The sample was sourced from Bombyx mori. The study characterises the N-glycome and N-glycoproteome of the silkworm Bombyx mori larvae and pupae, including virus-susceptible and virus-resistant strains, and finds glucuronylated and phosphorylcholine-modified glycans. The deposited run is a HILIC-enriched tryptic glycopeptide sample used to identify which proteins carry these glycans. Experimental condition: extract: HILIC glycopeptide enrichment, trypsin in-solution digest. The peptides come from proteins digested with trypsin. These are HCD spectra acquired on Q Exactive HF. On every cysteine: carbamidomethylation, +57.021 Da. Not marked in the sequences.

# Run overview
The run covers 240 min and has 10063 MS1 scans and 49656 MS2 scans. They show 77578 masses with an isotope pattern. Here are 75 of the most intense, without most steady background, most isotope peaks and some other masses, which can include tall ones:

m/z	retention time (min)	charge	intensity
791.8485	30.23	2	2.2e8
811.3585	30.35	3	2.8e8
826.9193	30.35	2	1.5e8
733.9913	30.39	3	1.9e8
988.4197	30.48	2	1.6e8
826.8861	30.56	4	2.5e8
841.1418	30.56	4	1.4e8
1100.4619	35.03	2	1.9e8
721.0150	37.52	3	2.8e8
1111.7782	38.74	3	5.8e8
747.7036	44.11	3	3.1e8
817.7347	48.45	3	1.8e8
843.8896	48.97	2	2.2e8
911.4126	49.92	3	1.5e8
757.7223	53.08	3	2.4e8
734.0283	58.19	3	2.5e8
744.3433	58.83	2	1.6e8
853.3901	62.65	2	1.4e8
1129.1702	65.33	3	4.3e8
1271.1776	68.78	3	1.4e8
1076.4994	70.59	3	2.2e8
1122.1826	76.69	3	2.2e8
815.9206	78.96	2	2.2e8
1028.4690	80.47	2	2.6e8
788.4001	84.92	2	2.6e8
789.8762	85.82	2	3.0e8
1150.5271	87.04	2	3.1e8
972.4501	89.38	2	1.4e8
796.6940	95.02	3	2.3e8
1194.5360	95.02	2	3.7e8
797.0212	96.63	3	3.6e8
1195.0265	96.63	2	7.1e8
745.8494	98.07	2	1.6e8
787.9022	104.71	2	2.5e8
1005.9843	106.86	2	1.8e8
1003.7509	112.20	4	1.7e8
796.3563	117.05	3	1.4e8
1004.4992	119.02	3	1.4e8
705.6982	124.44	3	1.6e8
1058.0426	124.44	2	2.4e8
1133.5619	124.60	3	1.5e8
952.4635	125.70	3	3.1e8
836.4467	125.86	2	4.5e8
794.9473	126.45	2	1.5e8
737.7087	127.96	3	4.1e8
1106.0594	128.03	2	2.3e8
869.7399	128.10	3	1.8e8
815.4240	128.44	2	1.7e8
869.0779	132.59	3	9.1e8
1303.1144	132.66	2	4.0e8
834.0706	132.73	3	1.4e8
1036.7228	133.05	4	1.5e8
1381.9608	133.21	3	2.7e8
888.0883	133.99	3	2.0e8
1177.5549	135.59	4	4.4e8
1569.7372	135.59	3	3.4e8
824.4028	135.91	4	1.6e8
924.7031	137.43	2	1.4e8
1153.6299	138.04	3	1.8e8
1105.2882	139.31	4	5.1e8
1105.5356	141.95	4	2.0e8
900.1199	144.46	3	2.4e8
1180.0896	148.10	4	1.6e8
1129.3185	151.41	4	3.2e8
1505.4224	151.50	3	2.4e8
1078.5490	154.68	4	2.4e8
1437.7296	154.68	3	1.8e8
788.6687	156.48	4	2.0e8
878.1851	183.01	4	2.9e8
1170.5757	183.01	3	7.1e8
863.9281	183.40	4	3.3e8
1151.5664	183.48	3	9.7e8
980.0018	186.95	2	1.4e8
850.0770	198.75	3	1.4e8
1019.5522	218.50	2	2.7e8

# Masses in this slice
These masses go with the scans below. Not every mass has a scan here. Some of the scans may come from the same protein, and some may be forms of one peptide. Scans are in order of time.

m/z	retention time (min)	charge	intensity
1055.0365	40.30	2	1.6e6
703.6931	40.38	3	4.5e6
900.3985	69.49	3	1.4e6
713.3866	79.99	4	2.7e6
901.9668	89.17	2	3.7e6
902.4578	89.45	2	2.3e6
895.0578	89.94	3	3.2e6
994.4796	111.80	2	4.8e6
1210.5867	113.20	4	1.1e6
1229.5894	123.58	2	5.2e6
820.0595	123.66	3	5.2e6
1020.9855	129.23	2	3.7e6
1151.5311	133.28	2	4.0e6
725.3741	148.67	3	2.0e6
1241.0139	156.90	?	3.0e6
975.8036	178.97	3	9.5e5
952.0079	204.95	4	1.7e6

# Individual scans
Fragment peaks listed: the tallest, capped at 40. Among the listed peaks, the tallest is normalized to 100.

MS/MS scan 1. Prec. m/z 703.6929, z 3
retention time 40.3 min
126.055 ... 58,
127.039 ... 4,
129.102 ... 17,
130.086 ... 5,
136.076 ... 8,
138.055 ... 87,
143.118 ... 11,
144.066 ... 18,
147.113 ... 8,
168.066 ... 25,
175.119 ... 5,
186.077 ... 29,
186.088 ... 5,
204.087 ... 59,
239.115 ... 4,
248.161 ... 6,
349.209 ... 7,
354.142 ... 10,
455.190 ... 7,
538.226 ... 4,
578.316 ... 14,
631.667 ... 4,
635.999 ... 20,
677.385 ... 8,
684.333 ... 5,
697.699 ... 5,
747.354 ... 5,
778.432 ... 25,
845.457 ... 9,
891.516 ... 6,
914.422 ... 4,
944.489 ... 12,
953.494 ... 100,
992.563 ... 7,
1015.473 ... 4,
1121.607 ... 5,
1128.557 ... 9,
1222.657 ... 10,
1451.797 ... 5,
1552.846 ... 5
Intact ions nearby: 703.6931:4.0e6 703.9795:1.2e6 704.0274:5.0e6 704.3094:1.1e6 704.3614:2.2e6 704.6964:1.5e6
ID: SEHTTKTETITVTQTTK + O-linked sugar of composition HexNAc1 (+203.079 Da) (site open) - 90%
From: Microtubule-actin cross-linking factor 1 (A0A8R2R6I4)
Peak labels:
147.113	y1
248.161	y2
349.209	y3
578.316	y5
677.385	y6
778.432	y7
891.516	y8
992.563	y9
1121.607	y10
1222.657	y11
1451.797	y13
1552.846	y14
845.457	y15++
354.142	b3
455.190	b4
684.333	b6
914.422	b8
1015.473	b9
1128.557	b10
129.102	y1-H2O
130.086	y1-NH3
538.226	b5-H2O
138.055	oxonium HexNAc fragment
144.066	oxonium HexNAc fragment
168.066	oxonium HexNAc-2H2O
186.077	oxonium HexNAc-H2O
204.087	oxonium HexNAc
635.999	Y0+++
953.494	Y0++
239.115	internal HT

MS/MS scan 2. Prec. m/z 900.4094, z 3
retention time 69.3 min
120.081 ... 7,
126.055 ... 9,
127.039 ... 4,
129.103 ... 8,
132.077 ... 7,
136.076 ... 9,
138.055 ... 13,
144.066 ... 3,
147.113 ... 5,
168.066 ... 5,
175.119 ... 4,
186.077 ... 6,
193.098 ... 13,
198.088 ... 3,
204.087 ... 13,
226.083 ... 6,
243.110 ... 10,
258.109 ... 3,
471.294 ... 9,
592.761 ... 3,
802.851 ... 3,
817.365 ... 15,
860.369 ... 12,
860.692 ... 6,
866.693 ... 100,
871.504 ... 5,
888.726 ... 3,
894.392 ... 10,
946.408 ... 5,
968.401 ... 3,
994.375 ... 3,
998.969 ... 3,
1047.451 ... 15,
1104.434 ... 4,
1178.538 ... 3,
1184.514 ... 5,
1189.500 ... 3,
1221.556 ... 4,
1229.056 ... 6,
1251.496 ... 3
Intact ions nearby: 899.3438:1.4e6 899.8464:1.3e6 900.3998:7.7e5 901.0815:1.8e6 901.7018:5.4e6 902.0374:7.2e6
ID: QEFNM[+15.9949]QDTTTEHTYTSQYTTEK - 60% / other - 40%
From: Microtubule-actin cross-linking factor 1 (A0A8R2R6I4), if the peptide is right
Peak labels:
147.113	y1
1221.556	y10
258.109	b2
129.103	y1-H2O
894.392	p-H2O+++
120.081	imm. F
136.076	imm. Y

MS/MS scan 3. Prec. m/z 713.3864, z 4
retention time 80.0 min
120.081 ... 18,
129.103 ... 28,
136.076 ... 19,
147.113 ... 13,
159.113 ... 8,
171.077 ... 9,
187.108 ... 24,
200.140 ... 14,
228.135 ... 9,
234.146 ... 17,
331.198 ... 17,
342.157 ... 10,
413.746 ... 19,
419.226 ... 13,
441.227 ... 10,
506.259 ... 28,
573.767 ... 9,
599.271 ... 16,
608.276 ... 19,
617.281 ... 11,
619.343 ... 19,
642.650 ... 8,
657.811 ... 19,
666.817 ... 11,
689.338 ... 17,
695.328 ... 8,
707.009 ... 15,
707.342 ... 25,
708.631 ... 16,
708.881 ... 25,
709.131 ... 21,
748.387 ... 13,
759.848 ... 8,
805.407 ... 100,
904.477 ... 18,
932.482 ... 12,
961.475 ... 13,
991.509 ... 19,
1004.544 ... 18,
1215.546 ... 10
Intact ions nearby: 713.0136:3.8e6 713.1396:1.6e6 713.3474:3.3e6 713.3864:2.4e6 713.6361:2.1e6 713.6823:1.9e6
ID: QVITSANQPSSITTKPEHQIATSVPSK selected as M+1 - 50% / QVITSAN[+0.9840]QPSSITTKPEHQIATSVPSK - 10% / other - 40%
From: Microtubule-actin cross-linking factor 1 (A0A8R2R6I4), if the peptide is right
Peak labels for the leading candidate:
147.113	y1
234.146	y2
331.198	y3
1004.544	y19++
228.135	b2
129.103	y1-H2O
200.140	a2
708.631	p-H2O++++
708.881	p-NH3++++
709.131	p-NH3++++ isotope

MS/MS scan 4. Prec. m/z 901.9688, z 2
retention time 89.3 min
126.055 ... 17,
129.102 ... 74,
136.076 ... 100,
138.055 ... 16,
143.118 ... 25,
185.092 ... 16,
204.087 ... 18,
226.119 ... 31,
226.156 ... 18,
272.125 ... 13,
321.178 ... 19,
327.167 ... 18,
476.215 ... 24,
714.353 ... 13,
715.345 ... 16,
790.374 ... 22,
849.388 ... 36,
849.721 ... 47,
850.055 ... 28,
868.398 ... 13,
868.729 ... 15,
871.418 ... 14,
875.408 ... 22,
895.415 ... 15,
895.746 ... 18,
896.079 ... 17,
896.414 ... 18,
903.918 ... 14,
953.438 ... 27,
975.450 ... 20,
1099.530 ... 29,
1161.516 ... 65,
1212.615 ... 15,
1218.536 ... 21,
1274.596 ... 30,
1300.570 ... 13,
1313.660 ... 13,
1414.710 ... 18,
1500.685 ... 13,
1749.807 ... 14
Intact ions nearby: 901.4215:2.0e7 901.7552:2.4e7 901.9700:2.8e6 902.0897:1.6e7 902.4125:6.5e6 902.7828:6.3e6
ID: TSTVTTIEVTQSASSYK - 90%
From: Microtubule-actin cross-linking factor 1 (A0A8R2R6I4)
Peak labels:
871.418	y8
1099.530	y10
1212.615	y11
1313.660	y12
1414.710	y13
129.102	y1-H2O
272.125	b3-H2O
136.076	imm. Y

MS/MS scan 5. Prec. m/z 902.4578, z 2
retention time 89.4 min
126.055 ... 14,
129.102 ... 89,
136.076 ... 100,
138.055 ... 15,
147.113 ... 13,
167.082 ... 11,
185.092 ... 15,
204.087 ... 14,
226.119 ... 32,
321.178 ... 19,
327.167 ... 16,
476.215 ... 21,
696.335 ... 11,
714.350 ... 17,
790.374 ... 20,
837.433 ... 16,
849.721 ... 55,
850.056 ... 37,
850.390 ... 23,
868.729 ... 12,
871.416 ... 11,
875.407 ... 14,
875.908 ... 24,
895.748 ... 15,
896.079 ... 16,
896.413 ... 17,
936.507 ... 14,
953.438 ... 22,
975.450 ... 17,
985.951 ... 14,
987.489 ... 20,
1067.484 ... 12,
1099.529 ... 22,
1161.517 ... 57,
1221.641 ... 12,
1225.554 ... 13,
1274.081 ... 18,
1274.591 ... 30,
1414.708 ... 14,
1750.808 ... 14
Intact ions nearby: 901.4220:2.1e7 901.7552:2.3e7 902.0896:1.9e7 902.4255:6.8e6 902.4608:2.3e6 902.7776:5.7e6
ID: TSTVTTIEVTQSASSYK selected as M+1 - 70% / other - 30%
From: Microtubule-actin cross-linking factor 1 (A0A8R2R6I4), if the peptide is right
Peak labels:
147.113	y1
871.416	y8
1099.529	y10
1414.708	y13
129.102	y1-H2O
136.076	imm. Y

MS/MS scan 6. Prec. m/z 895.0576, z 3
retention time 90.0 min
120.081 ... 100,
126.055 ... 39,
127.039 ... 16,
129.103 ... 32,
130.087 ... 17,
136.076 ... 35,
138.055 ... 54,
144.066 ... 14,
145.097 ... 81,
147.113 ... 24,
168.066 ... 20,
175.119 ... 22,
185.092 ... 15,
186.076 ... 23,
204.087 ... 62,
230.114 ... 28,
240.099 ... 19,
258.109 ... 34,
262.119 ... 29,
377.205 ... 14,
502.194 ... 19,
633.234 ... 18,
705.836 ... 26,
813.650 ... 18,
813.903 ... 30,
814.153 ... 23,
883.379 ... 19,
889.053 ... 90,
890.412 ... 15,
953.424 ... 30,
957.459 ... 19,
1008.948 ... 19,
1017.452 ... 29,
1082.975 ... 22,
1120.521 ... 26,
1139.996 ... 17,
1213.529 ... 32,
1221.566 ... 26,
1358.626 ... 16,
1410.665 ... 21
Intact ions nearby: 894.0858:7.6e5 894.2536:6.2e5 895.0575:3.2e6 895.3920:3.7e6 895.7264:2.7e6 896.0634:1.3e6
ID: QEFNMQDTTTEHTYTSQYTTEK - 99%
From: Microtubule-actin cross-linking factor 1 (A0A8R2R6I4)
Peak labels:
147.113	y1
377.205	y3
957.459	y8
1120.521	y9
1221.566	y10
1358.626	y11
953.424	y16++
1017.452	y17++
1082.975	y18++
1139.996	y19++
1213.529	y20++
258.109	b2
129.103	y1-H2O
130.087	y1-NH3
1008.948	y17-NH3++
240.099	b2-H2O
502.194	b4-NH3
633.234	b5-NH3
230.114	a2
889.053	p-H2O+++
262.119	internal FN
120.081	imm. F
136.076	imm. Y

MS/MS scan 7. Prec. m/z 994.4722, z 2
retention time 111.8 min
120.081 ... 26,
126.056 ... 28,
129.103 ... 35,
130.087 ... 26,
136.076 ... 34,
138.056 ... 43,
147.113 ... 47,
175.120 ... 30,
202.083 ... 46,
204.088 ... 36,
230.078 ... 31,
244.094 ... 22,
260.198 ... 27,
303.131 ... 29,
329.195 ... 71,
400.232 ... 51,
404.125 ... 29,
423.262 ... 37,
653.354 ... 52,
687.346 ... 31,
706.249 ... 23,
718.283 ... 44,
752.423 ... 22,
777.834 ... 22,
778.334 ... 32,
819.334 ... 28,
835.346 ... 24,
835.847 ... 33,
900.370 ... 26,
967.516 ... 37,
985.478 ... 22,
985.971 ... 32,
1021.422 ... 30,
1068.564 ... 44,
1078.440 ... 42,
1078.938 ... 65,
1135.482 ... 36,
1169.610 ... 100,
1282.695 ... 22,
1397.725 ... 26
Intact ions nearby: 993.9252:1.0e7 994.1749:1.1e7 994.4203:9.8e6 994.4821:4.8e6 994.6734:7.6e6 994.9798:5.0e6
ID: SNTCQDITTSQVTEYIK - 99%
From: Microtubule-actin cross-linking factor 1 (A0A8R2R6I4)
Peak labels:
147.113	y1
260.198	y2
423.262	y3
653.354	y5
752.423	y6
967.516	y8
1068.564	y9
1169.610	y10
1282.695	y11
1397.725	y12
202.083	b2
303.131	b3
706.249	b6
819.334	b7
1021.422	b9
129.103	y1-H2O
130.087	y1-NH3
244.094	internal QD
404.125	internal CQD
136.076	imm. Y

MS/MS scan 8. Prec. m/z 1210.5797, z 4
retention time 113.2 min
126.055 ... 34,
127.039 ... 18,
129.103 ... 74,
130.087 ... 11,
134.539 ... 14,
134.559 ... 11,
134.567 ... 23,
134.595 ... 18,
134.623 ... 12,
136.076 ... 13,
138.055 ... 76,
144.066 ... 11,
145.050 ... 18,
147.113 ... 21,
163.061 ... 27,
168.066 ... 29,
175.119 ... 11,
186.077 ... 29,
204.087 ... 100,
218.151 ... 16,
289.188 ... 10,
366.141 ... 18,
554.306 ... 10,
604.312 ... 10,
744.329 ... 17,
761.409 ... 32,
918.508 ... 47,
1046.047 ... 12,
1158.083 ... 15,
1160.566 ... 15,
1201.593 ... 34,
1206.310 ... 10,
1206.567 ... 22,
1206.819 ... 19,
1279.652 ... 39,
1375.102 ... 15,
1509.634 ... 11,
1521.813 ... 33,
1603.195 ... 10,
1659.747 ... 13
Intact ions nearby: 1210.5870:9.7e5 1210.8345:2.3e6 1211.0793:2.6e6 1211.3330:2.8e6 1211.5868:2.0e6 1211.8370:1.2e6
ID: no reliable match

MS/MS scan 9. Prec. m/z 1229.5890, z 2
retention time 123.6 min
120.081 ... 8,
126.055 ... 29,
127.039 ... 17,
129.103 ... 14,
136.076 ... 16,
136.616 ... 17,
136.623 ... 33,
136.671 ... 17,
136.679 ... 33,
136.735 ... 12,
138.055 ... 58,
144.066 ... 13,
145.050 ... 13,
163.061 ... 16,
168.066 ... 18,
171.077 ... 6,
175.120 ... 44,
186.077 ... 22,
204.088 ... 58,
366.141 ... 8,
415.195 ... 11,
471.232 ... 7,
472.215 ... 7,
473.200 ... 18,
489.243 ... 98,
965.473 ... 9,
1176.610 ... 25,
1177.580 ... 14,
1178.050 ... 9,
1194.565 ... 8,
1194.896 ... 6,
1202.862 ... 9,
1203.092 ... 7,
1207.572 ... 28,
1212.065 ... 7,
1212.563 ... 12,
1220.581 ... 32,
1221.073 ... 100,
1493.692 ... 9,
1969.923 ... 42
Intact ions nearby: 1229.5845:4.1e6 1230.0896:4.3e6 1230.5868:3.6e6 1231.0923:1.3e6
ID: REEALNTTFSQSEFTLDQGER - 60% / other - 40%
From: Microtubule-actin cross-linking factor 1 (A0A8R2R6I4), if the peptide is right
Peak labels:
175.120	y1
489.243	y4
965.473	y8
415.195	b3
1493.692	b13
1969.923	b17
471.232	y4-H2O
472.215	y4-NH3
1220.581	p-H2O++
1221.073	p-NH3++
120.081	imm. F

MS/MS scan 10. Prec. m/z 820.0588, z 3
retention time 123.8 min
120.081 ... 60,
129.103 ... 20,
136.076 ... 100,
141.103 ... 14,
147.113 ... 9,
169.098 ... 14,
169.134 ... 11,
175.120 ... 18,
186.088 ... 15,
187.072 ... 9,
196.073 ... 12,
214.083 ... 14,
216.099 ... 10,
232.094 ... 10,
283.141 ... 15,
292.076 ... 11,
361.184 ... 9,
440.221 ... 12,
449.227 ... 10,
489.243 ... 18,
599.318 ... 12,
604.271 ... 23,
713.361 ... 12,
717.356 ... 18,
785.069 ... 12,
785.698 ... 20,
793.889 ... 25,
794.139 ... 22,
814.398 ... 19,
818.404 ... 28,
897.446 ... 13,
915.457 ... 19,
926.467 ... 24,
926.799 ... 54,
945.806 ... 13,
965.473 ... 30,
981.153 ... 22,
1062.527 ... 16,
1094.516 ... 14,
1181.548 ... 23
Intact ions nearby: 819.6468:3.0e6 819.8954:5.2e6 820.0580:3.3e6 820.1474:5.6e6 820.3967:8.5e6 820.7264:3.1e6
ID: REEALNTTFSQSEFTLDQGER - 99%
From: Microtubule-actin cross-linking factor 1 (A0A8R2R6I4)
Peak labels:
175.120	y1
361.184	y3
489.243	y4
604.271	y5
717.356	y6
818.404	y7
965.473	y8
1094.516	y9
1181.548	y10
599.318	b5
713.361	b6
915.457	b8
1062.527	b9
897.446	b8-H2O
449.227	b8-H2O++
186.088	internal QG
187.072	internal GE
216.099	internal NT
120.081	imm. F

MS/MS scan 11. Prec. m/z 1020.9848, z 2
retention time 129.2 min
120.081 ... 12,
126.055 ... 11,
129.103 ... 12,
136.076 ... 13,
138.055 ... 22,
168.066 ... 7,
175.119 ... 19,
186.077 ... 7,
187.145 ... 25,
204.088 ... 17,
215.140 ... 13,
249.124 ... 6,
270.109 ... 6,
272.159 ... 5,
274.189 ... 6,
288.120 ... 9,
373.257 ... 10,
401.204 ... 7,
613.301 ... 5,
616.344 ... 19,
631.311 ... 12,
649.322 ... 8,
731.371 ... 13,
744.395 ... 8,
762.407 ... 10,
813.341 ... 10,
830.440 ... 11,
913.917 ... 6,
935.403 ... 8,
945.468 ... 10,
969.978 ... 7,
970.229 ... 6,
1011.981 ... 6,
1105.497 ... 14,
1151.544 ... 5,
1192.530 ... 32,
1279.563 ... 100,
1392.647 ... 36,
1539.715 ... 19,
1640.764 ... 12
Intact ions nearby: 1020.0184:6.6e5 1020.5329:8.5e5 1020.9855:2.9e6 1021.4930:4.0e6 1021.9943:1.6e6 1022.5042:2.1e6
ID: TLGETFISSCDVDQDVVR - 99%
From: Microtubule-actin cross-linking factor 1 (A0A8R2R6I4)
Peak labels:
175.119	y1
274.189	y2
373.257	y3
616.344	y5
731.371	y6
830.440	y7
945.468	y8
1105.497	y9
1192.530	y10
1279.563	y11
1392.647	y12
1539.715	y13
1640.764	y14
913.917	y16++
215.140	b2
272.159	b3
401.204	b4
649.322	b6
762.407	b7
631.311	b6-H2O
744.395	b7-H2O
187.145	a2
1011.981	p-H2O++
249.124	internal TF
270.109	internal GET-H2O
288.120	internal GET
120.081	imm. F

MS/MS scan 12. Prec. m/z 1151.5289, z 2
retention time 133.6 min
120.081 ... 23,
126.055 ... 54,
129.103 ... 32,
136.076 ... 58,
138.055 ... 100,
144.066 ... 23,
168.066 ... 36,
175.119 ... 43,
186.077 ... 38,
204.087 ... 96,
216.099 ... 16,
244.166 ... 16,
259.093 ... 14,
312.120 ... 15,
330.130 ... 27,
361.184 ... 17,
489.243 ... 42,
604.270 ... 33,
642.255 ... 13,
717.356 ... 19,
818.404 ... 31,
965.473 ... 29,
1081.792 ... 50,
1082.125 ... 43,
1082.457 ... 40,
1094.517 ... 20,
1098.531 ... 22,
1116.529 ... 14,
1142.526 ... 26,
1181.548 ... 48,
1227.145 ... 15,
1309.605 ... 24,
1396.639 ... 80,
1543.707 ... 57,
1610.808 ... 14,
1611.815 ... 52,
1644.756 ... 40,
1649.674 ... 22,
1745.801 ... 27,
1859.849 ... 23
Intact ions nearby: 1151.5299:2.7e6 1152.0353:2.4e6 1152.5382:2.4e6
Relative to scan 10, the neutral mass is about 156.11 Da lighter. Recurring here: scan 10's y3, y4, y5, y6, y7, y8, y9 and y10.
ID: EEALNTTFSQSEFTLDQGER - 99%
From: Microtubule-actin cross-linking factor 1 (A0A8R2R6I4)
Peak labels:
175.119	y1
361.184	y3
489.243	y4
604.270	y5
717.356	y6
818.404	y7
965.473	y8
1094.517	y9
1181.548	y10
1309.605	y11
1396.639	y12
1543.707	y13
1644.756	y14
1745.801	y15
1859.849	y16
259.093	b2
330.130	b3
312.120	b3-H2O
1142.526	p-H2O++
216.099	internal NT
120.081	imm. F

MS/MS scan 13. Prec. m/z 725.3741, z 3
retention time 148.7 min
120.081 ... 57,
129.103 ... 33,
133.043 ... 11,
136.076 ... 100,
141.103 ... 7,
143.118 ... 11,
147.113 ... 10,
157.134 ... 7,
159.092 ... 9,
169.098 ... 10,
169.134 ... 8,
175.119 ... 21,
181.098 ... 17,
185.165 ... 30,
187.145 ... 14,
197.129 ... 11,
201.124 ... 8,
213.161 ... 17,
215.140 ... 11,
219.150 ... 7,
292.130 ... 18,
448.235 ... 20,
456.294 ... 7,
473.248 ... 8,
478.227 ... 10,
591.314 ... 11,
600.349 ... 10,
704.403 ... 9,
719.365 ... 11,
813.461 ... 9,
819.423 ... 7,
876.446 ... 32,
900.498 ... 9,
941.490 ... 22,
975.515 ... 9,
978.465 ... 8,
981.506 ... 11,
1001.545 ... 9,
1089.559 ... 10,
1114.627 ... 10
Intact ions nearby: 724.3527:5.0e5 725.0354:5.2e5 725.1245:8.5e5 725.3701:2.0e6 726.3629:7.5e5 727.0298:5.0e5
ID: YQTLVDHNLNVGDLLESSR selected as M+1 - 99%
From: Microtubule-actin cross-linking factor 1 (A0A8R2R6I4)
Peak labels:
175.119	y1
478.227	y4
591.314	y5
704.403	y6
819.423	y7
876.446	y8
975.515	y9
1089.559	y10
941.490	y17++
292.130	b2
719.365	p-NH3+++
185.165	internal LV-CO
187.145	internal TL-CO
197.129	internal TL-H2O
213.161	internal LV
215.140	internal TL
136.076	imm. Y

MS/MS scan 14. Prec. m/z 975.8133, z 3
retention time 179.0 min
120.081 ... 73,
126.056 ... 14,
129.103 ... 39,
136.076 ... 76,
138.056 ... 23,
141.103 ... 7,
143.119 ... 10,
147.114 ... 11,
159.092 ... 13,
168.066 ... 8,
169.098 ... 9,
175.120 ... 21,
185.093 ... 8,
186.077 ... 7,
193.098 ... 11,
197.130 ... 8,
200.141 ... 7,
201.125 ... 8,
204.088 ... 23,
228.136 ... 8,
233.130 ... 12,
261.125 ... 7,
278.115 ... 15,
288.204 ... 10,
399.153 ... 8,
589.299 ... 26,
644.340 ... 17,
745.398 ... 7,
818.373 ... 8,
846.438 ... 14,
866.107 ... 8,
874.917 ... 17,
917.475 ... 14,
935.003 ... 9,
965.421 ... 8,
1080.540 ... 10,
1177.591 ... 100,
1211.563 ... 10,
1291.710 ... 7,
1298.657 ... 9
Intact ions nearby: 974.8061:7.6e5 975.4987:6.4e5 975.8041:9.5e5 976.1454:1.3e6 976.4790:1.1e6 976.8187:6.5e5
ID: GYKDDTGDIFVFYNIPYATTPTGVDR - 90%
From: Carboxylic ester hydrolase (A0A8R1WJB6)
Peak labels:
175.120	y1
644.340	y6
846.438	y8
917.475	y9
1080.540	y10
1177.591	y11
589.299	y11++
965.421	b9
1211.563	b11
818.373	b14++
874.917	b15++
193.098	a2
200.141	internal NI-CO
228.136	internal NI
233.130	internal PY-CO
261.125	internal PY
278.115	internal YN
120.081	imm. F
136.076	imm. Y

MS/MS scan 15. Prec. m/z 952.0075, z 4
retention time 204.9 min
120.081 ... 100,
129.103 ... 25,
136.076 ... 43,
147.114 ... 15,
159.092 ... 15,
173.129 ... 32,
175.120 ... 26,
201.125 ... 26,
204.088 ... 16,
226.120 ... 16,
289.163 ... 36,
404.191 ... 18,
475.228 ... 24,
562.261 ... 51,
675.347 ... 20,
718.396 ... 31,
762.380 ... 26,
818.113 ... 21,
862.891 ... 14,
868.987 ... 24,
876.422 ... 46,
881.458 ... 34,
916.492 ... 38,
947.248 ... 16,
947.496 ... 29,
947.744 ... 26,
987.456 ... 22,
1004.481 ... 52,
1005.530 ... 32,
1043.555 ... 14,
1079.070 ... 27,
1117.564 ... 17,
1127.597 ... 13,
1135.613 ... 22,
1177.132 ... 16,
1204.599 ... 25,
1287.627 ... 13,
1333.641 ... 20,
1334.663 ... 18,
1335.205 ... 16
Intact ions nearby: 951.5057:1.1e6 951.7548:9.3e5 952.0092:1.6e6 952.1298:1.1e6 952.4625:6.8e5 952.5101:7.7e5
ID: TVTVSHSTTKPISVGAAVSEGFITVESIQNSLSADNR selected as M+2 - 90%
From: Microtubule-actin cross-linking factor 1 (A0A8R2R6I4)
Peak labels:
175.120	y1
289.163	y2
404.191	y3
475.228	y4
562.261	y5
675.347	y6
762.380	y7
876.422	y8
1004.481	y9
1117.564	y10
1204.599	y11
1333.641	y12
201.125	b2
868.987	b18++
1005.530	b21++
1079.070	b22++
1135.613	b23++
1043.555	b31+++
987.456	y9-NH3
1177.132	b24-H2O++
1335.205	b27-NH3++
173.129	a2
947.248	p-NH3++++
120.081	imm. F
947.496	p-NH3++++ isotope
947.744	p-NH3++++ 2nd isotope

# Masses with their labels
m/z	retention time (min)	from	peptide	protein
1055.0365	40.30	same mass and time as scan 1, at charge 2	SEHTTKTETITVTQTTK and O-linked sugar of composition HexNAc1 (+203.079 Da), position not fixed by the fragments	Microtubule-actin cross-linking factor 1 (A0A8R2R6I4)
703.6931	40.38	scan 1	SEHTTKTETITVTQTTK, carrying O-linked sugar of composition HexNAc1 (+203.079 Da) at an undetermined site	Microtubule-actin cross-linking factor 1 (A0A8R2R6I4)
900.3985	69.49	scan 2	QEFNM[+15.9949]QDTTTEHTYTSQYTTEK (uncertain)	Microtubule-actin cross-linking factor 1 (A0A8R2R6I4), if the peptide is right
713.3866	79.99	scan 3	QVITSANQPSSITTKPEHQIATSVPSK selected as M+1 (only a guess)	Microtubule-actin cross-linking factor 1 (A0A8R2R6I4), if the peptide is right
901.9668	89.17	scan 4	TSTVTTIEVTQSASSYK	Microtubule-actin cross-linking factor 1 (A0A8R2R6I4)
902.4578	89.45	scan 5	TSTVTTIEVTQSASSYK selected as M+1 (uncertain)	Microtubule-actin cross-linking factor 1 (A0A8R2R6I4), if the peptide is right
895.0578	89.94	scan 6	QEFNMQDTTTEHTYTSQYTTEK	Microtubule-actin cross-linking factor 1 (A0A8R2R6I4)
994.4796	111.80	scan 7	SNTCQDITTSQVTEYIK	Microtubule-actin cross-linking factor 1 (A0A8R2R6I4)
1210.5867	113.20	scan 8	unlabelled	-
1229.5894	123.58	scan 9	REEALNTTFSQSEFTLDQGER (uncertain)	Microtubule-actin cross-linking factor 1 (A0A8R2R6I4), if the peptide is right
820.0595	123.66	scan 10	REEALNTTFSQSEFTLDQGER	Microtubule-actin cross-linking factor 1 (A0A8R2R6I4)
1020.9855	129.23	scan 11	TLGETFISSCDVDQDVVR	Microtubule-actin cross-linking factor 1 (A0A8R2R6I4)
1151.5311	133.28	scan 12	EEALNTTFSQSEFTLDQGER	Microtubule-actin cross-linking factor 1 (A0A8R2R6I4)
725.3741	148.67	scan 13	YQTLVDHNLNVGDLLESSR selected as M+1	Microtubule-actin cross-linking factor 1 (A0A8R2R6I4)
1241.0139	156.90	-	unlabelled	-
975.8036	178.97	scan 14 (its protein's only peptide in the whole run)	GYKDDTGDIFVFYNIPYATTPTGVDR	Carboxylic ester hydrolase (A0A8R1WJB6) (rests on one peptide)
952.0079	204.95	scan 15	TVTVSHSTTKPISVGAAVSEGFITVESIQNSLSADNR selected as M+2	Microtubule-actin cross-linking factor 1 (A0A8R2R6I4)

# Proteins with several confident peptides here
- Scans 1, 4, 6, 7, 10, 11, 12, 13 and 15: 9 peptides of Microtubule-actin cross-linking factor 1 (A0A8R2R6I4). These scans cover residues 821-841, 1455-1476, 2492-2508, 2594-2630, 3480-3496, 3720-3736, 6705-6722 and 7282-7300 of its 9529 residues. Scans 2, 3, 5 and 9 may belong here too.